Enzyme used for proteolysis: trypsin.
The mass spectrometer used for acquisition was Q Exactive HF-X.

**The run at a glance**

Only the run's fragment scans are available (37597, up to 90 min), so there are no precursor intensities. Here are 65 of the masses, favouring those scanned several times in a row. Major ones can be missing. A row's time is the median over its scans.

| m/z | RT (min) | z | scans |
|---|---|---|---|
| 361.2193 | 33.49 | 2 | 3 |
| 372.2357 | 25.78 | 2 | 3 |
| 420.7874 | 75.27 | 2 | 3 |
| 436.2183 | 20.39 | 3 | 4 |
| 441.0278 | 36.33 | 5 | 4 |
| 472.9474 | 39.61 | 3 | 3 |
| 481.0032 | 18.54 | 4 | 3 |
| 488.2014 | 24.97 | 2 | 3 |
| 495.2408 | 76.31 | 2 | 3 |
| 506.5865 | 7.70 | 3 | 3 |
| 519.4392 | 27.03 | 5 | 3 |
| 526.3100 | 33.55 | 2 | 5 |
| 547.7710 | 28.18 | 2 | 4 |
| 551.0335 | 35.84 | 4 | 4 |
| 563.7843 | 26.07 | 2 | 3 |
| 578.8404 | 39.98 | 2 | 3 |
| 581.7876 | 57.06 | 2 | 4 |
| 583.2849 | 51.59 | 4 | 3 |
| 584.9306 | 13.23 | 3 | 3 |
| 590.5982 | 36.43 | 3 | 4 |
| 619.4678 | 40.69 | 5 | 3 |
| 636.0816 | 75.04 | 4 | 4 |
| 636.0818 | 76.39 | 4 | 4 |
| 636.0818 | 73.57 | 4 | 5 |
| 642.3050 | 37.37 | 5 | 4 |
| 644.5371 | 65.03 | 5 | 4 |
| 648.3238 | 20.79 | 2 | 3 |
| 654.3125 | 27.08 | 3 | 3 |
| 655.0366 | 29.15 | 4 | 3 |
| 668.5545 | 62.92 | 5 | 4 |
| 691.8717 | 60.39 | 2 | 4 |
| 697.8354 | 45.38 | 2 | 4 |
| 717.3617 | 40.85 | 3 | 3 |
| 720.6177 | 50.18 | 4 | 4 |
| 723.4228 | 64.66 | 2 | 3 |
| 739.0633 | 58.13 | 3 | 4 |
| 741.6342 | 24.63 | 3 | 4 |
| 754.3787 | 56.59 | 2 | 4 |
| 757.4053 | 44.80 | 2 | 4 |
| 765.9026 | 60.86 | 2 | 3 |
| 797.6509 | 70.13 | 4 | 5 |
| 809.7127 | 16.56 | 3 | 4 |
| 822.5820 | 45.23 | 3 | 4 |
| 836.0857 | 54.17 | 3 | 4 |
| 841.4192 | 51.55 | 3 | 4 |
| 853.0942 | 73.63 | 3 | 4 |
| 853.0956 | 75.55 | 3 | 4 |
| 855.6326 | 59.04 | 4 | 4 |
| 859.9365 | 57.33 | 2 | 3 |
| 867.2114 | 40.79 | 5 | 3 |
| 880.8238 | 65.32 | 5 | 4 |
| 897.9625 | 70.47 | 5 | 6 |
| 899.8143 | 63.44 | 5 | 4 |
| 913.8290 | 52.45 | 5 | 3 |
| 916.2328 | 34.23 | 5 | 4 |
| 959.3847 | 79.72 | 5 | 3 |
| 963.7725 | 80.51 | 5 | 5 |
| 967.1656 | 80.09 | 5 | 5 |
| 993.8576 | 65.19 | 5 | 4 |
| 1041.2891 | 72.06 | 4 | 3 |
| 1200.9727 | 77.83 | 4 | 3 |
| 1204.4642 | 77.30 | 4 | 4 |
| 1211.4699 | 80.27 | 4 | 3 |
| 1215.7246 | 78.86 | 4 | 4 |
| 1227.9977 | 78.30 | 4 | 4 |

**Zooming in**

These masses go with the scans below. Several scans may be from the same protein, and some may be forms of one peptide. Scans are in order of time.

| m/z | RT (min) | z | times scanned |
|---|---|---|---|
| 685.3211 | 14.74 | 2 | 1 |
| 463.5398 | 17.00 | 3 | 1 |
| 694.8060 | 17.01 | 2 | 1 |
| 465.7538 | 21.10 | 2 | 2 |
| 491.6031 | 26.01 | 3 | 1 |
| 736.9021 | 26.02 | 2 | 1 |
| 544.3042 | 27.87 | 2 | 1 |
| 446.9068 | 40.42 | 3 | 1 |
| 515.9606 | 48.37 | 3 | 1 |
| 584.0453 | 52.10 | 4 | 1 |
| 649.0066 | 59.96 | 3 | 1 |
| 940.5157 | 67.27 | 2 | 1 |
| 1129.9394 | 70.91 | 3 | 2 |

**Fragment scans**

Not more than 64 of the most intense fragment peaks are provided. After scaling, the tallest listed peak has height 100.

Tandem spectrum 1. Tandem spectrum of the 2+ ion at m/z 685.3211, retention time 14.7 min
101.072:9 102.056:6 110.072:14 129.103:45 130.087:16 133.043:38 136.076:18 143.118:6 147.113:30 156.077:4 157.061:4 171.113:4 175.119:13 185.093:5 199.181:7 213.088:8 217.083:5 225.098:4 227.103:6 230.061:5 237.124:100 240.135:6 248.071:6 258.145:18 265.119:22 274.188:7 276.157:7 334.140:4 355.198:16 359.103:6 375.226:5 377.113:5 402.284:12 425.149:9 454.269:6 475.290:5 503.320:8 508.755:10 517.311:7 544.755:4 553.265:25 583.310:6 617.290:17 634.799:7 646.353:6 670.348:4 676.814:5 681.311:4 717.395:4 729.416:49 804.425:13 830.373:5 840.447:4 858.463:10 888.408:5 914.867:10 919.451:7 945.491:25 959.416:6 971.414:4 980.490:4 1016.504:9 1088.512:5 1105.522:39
Top candidate: TYC(cam)SEPEKVEK
ID confidence: near certain, 99%
Annotation: a(2) at 237.124, y(6) at 729.416, y(1)-H2O at 129.103, y(9) at 1105.522, imm(C(cam)) at 133.043, y(1) at 147.113, y(8) at 945.491, y(9)++ at 553.265, b(2) at 265.119, imm(Y) at 136.076, y(2)-H2O at 258.145, y(1)-NH3 at 130.087, int. PEK at 355.198, y(7) at 858.463, b(3) at 425.149, y(4) at 503.320, y(2) at 276.157, y(10)++ at 634.799, int. PEKV at 454.269, imm(E) at 102.056, int. EP at 227.103, int. PEKVE at 583.310, int. C(cam)S at 248.071, int. C(cam)SE-H2O at 359.103, y(3) at 375.226, int. SE at 217.083, precursor-NH3++ at 676.814, int. C(cam)S-H2O at 230.061, int. C(cam)SE at 377.113, y(9)-NH3++ at 544.755, y(7)-H2O at 840.447

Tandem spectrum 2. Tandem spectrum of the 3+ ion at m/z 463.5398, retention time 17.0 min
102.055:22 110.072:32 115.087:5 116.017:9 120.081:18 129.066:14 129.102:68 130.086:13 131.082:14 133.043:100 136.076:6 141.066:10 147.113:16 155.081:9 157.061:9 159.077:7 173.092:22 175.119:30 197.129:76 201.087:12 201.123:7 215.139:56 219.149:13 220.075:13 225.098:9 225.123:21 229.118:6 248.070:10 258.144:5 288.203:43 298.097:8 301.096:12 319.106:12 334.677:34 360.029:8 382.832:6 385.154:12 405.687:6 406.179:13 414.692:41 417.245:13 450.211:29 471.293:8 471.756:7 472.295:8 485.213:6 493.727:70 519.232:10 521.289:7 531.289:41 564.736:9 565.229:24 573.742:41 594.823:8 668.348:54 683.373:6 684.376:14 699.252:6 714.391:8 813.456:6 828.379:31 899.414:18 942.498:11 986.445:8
Top candidate: ELC(cam)SAC(cam)HNELR
ID confidence: near certain, 99%
Annotation: imm(C(cam)) at 133.043, y(8)++ at 493.727, a(2) at 215.139, y(5) at 668.348, y(2) at 288.203, y(6)++ at 414.692, y(9)++ at 573.742, y(4) at 531.289, y(5)++ at 334.677, imm(H) at 110.072, y(6) at 828.379, y(1) at 175.119, y(7)++ at 450.211, y(9)-NH3++ at 565.229, a(1) at 102.055, b(2)-H2O at 225.123, y(7) at 899.414, int. SA-CO at 131.082, y(3) at 417.245, int. C(cam)S-CO at 220.075, y(6)-NH3++ at 406.179, b(3)-H2O at 385.154, int. C(cam)SA-H2O at 301.096, int. C(cam)SA at 319.106, int. SA-H2O at 141.066, int. C(cam)S at 248.070, y(9)-H2O++ at 564.736, y(8) at 986.445, int. C(cam)H at 298.097, int. SA at 159.077, y(6)-H2O++ at 405.687, y(9)+++ at 382.832, y(8)-NH3++ at 485.213

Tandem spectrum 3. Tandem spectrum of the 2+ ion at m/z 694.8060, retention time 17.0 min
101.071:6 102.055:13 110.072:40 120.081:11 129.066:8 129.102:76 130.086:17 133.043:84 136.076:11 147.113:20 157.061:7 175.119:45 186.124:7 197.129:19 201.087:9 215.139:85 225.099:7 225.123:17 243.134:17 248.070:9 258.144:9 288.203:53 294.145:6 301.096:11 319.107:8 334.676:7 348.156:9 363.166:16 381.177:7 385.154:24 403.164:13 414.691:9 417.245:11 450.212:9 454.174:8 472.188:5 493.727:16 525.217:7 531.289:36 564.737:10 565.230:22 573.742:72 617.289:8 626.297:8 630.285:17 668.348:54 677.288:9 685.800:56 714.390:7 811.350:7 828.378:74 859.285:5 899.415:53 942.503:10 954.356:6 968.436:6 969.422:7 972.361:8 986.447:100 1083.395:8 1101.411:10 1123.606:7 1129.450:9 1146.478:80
The same neutral mass as scan 2, in a different charge state and at about the same time. The peaks in common include that scan's y(5)++, y(6), y(6)++, y(7), y(7)++, y(8), y(8)++ and y(9)++.
Top candidate: ELC(cam)SAC(cam)HNELR
ID confidence: near certain, 99%
Annotation: y(8) at 986.447, a(2) at 215.139, imm(C(cam)) at 133.043, y(9) at 1146.478, y(6) at 828.378, y(9)++ at 573.742, precursor-H2O++ at 685.800, y(5) at 668.348, y(7) at 899.415, y(2) at 288.203, y(1) at 175.119, imm(H) at 110.072, y(4) at 531.289, b(3)-H2O at 385.154, y(9)-NH3++ at 565.230, b(2)-H2O at 225.123, y(10)++ at 630.285, b(2) at 243.134, y(8)++ at 493.727, a(1) at 102.055, b(3) at 403.164, y(3) at 417.245, int. C(cam)SA-H2O at 301.096, y(9)-H2O++ at 564.737, b(9) at 1101.411, y(7)++ at 450.212, y(9)-NH3 at 1129.450, int. C(cam)S at 248.070, y(6)++ at 414.691, int. C(cam)SA at 319.107, b(9)-H2O at 1083.395, b(8) at 972.361, y(8)-NH3 at 969.422, y(6)-NH3 at 811.350, y(5)++ at 334.676, y(8)-H2O at 968.436, b(8)-H2O at 954.356, b(4)-H2O at 472.188

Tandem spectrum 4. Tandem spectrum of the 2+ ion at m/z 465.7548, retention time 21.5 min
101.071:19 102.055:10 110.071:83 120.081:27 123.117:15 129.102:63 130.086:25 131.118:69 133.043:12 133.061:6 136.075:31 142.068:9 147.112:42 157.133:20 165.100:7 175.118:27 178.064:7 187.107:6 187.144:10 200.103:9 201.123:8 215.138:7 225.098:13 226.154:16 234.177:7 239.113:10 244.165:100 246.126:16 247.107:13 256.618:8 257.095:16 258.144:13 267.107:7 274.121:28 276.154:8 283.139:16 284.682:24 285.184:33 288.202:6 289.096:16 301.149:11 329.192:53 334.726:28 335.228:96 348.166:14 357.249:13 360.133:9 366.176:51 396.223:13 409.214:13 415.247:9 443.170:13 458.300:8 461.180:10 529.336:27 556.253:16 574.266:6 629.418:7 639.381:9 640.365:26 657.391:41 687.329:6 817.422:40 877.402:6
Top candidate: LC(cam)QATLPK
ID confidence: near certain, 99%
Annotation: y(2) at 244.165, y(1)-H2O at 129.102, y(1) at 147.112, y(6) at 657.391, y(7) at 817.422, b(2) at 274.121, y(5) at 529.336, y(6)-NH3 at 640.365, y(1)-NH3 at 130.086, imm(Q) at 101.071, y(2)-H2O at 226.154, int. QAT-H2O at 283.139, a(2) at 246.126, b(5)-H2O at 556.253, y(7)++ at 409.214, y(3) at 357.249, imm(C(cam)) at 133.043, int. QAT at 301.149, int. C(cam)QAT at 461.180, y(6)-H2O at 639.381, int. C(cam)QA at 360.133, y(4) at 458.300, b(5) at 574.266

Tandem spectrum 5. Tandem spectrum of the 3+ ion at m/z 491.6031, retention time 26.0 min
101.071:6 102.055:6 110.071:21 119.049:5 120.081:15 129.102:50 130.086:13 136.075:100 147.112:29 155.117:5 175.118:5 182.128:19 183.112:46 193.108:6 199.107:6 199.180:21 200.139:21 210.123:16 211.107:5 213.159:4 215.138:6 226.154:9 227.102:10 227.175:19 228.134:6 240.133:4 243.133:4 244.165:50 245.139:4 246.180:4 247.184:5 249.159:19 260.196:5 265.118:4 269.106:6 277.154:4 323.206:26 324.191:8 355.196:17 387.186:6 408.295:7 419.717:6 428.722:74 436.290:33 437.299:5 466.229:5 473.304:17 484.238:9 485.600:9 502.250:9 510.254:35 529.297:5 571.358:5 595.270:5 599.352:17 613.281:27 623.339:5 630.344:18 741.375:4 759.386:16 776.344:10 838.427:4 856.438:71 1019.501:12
Top candidate: QVLLYPEKEEPK
ID confidence: near certain, 99%
Annotation: imm(Y) at 136.075, y(7)++ at 428.722, y(7) at 856.438, y(2) at 244.165, y(1)-H2O at 129.102, y(8)++ at 510.254, b(4)-H2O at 436.290, y(1) at 147.112, int. PEKEE at 613.281, b(3)-H2O at 323.206, int. LL-CO at 199.180, a(2) at 200.139, int. LL at 227.175, int. LY-CO at 249.159, y(5) at 630.344, b(5)-H2O at 599.352, y(3)-H2O at 355.196, b(2)-H2O at 210.123, y(6) at 759.386, y(1)-NH3 at 130.086, y(8) at 1019.501, int. PE at 227.102, y(4) at 502.250, y(2)-H2O at 226.154, precursor-H2O+++ at 485.600, y(4)-H2O at 484.238, b(3)-NH3 at 324.191, y(7)-H2O++ at 419.717, int. EKE at 387.186, int. PE-CO at 199.107, b(2) at 228.134, a(1) at 101.071, imm(E) at 102.055, b(2)-NH3 at 211.107, y(10)++ at 623.339, int. VL at 213.159, int. LY at 277.154, y(6)-H2O at 741.375, y(7)-H2O at 838.427

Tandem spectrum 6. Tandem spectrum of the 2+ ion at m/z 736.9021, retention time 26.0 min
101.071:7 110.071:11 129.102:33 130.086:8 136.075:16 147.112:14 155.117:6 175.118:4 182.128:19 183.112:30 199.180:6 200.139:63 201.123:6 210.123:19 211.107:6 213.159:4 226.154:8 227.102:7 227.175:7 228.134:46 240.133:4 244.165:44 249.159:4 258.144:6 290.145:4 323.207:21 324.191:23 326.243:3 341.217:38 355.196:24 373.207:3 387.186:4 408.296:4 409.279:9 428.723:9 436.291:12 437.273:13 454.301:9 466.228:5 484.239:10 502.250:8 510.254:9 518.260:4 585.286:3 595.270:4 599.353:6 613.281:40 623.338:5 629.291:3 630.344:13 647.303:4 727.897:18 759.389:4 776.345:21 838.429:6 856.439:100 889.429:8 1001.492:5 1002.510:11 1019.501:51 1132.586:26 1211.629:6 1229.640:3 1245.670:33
Same neutral mass as scan 5, at another charge and at about the same time. Recurring here: scan 5's y(4), y(5), y(6), y(7), y(7)++, y(8), y(8)++ and y(10)++.
Top candidate: QVLLYPEKEEPK
ID confidence: near certain, 99%
Annotation: y(7) at 856.439, a(2) at 200.139, y(8) at 1019.501, b(2) at 228.134, y(2) at 244.165, int. PEKEE at 613.281, b(3) at 341.217, y(10) at 1245.670, y(1)-H2O at 129.102, y(9) at 1132.586, y(3)-H2O at 355.196, b(3)-NH3 at 324.191, b(3)-H2O at 323.207, b(2)-H2O at 210.123, precursor-H2O++ at 727.897, imm(Y) at 136.075, y(1) at 147.112, y(5) at 630.344, b(4)-NH3 at 437.273, b(4)-H2O at 436.291, y(4)-H2O at 484.239, y(7)++ at 428.723, y(8)++ at 510.254, b(4) at 454.301, y(2)-H2O at 226.154, y(4) at 502.250, y(1)-NH3 at 130.086, int. LL at 227.175, a(1) at 101.071, int. PE at 227.102, y(7)-H2O at 838.429, b(2)-NH3 at 211.107, b(5)-H2O at 599.353, b(10)-H2O at 1211.629, int. EK at 258.144, int. LL-CO at 199.180, y(10)++ at 623.338, y(8)-H2O at 1001.492, y(6) at 759.389, int. VL at 213.159, int. EKE at 387.186, int. EK-H2O at 240.133, int. YPEK at 518.260, y(3) at 373.207, b(10) at 1229.640, int. VLL at 326.243

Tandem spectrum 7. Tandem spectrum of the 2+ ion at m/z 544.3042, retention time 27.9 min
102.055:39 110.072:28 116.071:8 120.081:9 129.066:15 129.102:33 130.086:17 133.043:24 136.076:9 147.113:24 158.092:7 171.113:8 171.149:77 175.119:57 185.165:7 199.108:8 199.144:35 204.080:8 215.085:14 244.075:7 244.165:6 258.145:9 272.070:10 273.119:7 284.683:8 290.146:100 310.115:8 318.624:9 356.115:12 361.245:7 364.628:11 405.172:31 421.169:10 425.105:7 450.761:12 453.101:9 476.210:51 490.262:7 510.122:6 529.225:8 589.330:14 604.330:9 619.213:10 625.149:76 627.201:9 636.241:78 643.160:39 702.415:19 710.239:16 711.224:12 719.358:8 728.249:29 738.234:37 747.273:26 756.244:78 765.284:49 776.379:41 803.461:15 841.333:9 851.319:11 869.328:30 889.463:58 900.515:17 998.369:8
Top candidate: VVLGDQDLTK
ID confidence: near certain, 99%
Annotation: a(2) at 171.149, y(8) at 889.463, y(7) at 776.379, b(2) at 199.144, y(1)-H2O at 129.102, y(1) at 147.113, y(1)-NH3 at 130.086, y(5) at 604.330, y(6) at 719.358, y(3) at 361.245

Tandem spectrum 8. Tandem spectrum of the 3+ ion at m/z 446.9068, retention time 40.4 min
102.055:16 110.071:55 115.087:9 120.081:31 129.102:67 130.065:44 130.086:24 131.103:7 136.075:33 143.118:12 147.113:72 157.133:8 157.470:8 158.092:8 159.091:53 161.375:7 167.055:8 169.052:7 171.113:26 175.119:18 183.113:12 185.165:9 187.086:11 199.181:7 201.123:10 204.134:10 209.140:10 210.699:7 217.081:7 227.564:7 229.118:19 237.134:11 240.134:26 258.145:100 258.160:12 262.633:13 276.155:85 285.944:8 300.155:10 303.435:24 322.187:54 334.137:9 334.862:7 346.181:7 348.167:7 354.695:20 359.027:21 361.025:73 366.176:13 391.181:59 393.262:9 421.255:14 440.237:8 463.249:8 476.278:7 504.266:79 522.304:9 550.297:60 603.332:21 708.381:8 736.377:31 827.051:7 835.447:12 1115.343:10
Top candidate: ALHVEWVIDEK
ID confidence: near certain, 99%
Annotation: y(2)-H2O at 258.145, y(2) at 276.155, y(4) at 504.266, y(1) at 147.113, y(1)-H2O at 129.102, b(5) at 550.297, y(3) at 391.181, imm(H) at 110.071, b(3) at 322.187, imm(W) at 159.091, b(6) at 736.377, y(1)-NH3 at 130.086, y(5) at 603.332, int. VE at 229.118, imm(E) at 102.055, b(4) at 421.255, int. HVE at 366.176, b(7) at 835.447, int. HV at 237.134, int. VE-CO at 201.123, int. HV-CO at 209.140, a(4) at 393.262, a(5) at 522.304, a(2) at 157.133, a(6) at 708.381, int. HVE-H2O at 348.167

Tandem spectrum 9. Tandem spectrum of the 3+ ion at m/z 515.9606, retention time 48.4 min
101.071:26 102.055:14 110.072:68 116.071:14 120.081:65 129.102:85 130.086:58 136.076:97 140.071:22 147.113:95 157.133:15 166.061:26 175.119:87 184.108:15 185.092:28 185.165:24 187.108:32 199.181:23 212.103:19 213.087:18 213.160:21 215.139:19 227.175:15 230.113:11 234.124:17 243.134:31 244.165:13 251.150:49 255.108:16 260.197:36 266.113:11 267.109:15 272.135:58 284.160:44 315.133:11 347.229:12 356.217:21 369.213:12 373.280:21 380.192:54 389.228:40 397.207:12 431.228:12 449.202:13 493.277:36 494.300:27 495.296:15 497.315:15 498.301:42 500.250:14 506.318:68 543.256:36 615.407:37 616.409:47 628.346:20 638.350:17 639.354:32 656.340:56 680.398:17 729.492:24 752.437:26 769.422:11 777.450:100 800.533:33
Top candidate: IHELYLPK(cm)FSIK
ID confidence: likely, 75%
Annotation: y(6) at 777.450, imm(Y) at 136.076, y(1) at 147.113, y(1)-H2O at 129.102, imm(H) at 110.072, imm(F) at 120.081, y(1)-NH3 at 130.086, b(5) at 656.340, b(3) at 380.192, b(2) at 251.150, int. PK(cm) at 284.160, y(6)++ at 389.228, y(2) at 260.197, int. HELY at 543.256, b(4) at 493.277, y(10)-H2O++ at 639.354, int. EL at 243.134, y(4) at 494.300, a(5) at 628.346, int. EL-CO at 215.139, y(5) at 680.398, int. HE at 267.109, imm(E) at 102.055, int. PK(cm)F at 431.228, y(3) at 347.229, b(6) at 769.422

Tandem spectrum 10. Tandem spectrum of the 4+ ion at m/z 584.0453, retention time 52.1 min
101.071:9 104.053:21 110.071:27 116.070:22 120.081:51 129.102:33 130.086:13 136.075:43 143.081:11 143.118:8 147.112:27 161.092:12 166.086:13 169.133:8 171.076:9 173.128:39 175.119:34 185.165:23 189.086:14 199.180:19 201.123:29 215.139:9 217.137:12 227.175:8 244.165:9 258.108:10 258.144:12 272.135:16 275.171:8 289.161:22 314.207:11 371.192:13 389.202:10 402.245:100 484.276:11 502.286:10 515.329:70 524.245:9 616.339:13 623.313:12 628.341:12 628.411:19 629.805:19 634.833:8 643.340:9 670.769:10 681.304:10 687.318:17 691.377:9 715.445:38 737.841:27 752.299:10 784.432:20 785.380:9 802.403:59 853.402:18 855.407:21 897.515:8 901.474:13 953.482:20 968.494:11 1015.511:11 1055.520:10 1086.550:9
Top candidate: STSIIIMLTDGDANVGESRPEK
ID confidence: near certain, 99%
Annotation: y(7) at 802.403, y(1)-H2O at 129.102, y(14)++ at 737.841, y(1) at 147.112, imm(M) at 104.053, y(12)++ at 629.805, y(13)++ at 687.318, b(2) at 189.086, y(1)-NH3 at 130.086, y(5) at 616.339, y(8) at 901.474, b(4)-H2O at 371.192, y(2)-H2O at 258.144, a(2) at 161.092, b(5)-H2O at 484.276, y(9) at 1015.511, b(4) at 389.202, b(3)-H2O at 258.108, b(5) at 502.286, y(10) at 1086.550, b(2)-H2O at 171.076, y(7)-NH3 at 785.380
Further peaks fit a co-eluting peptide: LSISETYDLK, charge 2, m/z 584.81; its peaks: b(2) at 201.123, b(3) at 314.207, y(7) at 855.407, y(8) at 968.494, y(9) at 1055.520

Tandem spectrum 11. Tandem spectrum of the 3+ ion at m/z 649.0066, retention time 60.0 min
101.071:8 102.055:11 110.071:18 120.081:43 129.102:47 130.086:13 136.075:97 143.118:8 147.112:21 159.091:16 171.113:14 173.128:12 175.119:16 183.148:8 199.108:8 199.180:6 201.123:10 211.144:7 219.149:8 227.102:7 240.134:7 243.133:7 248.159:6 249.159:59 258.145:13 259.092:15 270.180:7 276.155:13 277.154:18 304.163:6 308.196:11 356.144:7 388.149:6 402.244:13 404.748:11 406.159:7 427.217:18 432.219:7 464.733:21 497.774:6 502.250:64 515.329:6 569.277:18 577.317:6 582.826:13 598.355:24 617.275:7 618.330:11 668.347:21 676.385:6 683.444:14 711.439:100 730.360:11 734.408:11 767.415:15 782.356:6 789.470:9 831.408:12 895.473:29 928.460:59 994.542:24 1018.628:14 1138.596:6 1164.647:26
Top candidate: YLEEFVGLVQVVHQER
ID confidence: very likely, 90%
Annotation: imm(Y) at 136.075, a(2) at 249.159, imm(F) at 120.081, y(7) at 895.473, y(10) at 1164.647, y(8) at 994.542, y(5) at 668.347, imm(H) at 110.071, y(4) at 569.277, b(2) at 277.154, y(1) at 175.119, y(6) at 767.415, y(10)++ at 582.826, imm(E) at 102.055, imm(Q) at 101.071, int. EEF at 406.159, int. VGL at 270.180, y(3) at 432.219, y(8)++ at 497.774, y(2) at 304.163, int. EEF-H2O at 388.149
Further peaks fit a co-eluting peptide: KADIGLLPPLPTLDPEEK, charge 3, m/z 649.37; its peaks: y(1) at 147.112, y(2) at 276.155, y(4) at 502.250, b(6) at 598.355, y(5) at 617.275, b(7) at 711.439, y(6) at 730.360, y(7) at 831.408, y(8) at 928.460, b(10) at 1018.628, y(10) at 1138.596

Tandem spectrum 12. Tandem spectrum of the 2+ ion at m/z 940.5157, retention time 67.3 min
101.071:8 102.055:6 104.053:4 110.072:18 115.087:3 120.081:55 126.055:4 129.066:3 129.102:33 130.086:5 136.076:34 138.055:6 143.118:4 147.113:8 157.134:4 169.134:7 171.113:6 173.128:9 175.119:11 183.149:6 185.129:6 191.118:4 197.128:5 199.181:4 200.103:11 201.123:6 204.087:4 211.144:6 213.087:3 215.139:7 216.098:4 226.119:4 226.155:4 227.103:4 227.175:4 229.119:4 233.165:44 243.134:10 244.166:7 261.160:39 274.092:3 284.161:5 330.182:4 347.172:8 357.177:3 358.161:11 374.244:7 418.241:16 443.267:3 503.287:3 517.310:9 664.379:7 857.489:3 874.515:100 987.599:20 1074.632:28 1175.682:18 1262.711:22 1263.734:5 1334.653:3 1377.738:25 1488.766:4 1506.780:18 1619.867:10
Top candidate: FILEDSTSLPLFVGSVR
ID confidence: near certain, 99%
Annotation: y(8) at 874.515, imm(F) at 120.081, a(2) at 233.165, b(2) at 261.160, y(10) at 1074.632, y(13) at 1377.738, y(12) at 1262.711, y(9) at 987.599, y(11) at 1175.682, y(14) at 1506.780, y(4) at 418.241, int. LED at 358.161, y(1) at 175.119, y(15) at 1619.867, int. LE at 243.134, int. SL-CO at 173.128, y(5) at 517.310, b(3) at 374.244, y(6) at 664.379, int. LE-CO at 215.139, imm(E) at 102.055, int. SL at 201.123, int. LP at 211.144, int. LP-CO at 183.149, int. IL at 227.175, y(14)-H2O at 1488.766, int. IL-CO at 199.181, b(4) at 503.287, y(8)-NH3 at 857.489

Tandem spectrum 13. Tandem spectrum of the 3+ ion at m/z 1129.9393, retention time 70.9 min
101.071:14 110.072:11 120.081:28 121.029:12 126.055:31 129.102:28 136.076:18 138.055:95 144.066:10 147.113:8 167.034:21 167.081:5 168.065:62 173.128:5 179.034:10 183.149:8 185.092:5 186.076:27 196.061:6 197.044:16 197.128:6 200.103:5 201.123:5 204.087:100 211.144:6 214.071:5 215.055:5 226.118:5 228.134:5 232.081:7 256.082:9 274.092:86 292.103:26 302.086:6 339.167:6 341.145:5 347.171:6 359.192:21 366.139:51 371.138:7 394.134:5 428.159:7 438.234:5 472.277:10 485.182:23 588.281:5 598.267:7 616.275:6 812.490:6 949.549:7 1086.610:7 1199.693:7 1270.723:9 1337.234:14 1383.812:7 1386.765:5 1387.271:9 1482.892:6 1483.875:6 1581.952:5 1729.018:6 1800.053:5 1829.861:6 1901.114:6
Top candidate: EMQGGLVGSDETVALTAFVVIALHHGLAVLPDK
ID confidence: near certain, 99%
Annotation: imm(F) at 120.081, y(1)-H2O at 129.102, b(5)-H2O at 485.182, y(3) at 359.192, imm(Q) at 101.071, y(26)++ at 1337.234, imm(H) at 110.072, y(4) at 472.277, y(27)++ isotope at 1387.271, y(12) at 1270.723, y(1) at 147.113, y(13) at 1383.812, y(10) at 1086.610, b(4)-H2O at 428.159, y(9) at 949.549, b(3)-H2O at 371.138, y(11) at 1199.693, b(6)-H2O at 598.267, y(16) at 1729.018, y(8) at 812.490, y(14) at 1482.892, y(18) at 1901.114, b(6) at 616.275, int. GGL at 228.134, a(6) at 588.281, y(15) at 1581.952, y(17) at 1800.053, y(27)++ at 1386.765

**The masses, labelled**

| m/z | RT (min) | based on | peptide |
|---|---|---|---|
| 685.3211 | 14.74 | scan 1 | TYC(cam)SEPEKVEK |
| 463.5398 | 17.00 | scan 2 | ELC(cam)SAC(cam)HNELR |
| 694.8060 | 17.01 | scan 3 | ELC(cam)SAC(cam)HNELR |
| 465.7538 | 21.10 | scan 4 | LC(cam)QATLPK |
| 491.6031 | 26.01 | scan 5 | QVLLYPEKEEPK |
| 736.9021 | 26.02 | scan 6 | QVLLYPEKEEPK |
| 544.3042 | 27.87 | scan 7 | VVLGDQDLTK |
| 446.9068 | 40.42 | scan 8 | ALHVEWVIDEK |
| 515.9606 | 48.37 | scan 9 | IHELYLPK(cm)FSIK (uncertain) |
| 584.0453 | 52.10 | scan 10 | STSIIIMLTDGDANVGESRPEK |
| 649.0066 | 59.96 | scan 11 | YLEEFVGLVQVVHQER |
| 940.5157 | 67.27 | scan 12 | FILEDSTSLPLFVGSVR |
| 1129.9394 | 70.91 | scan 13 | EMQGGLVGSDETVALTAFVVIALHHGLAVLPDK |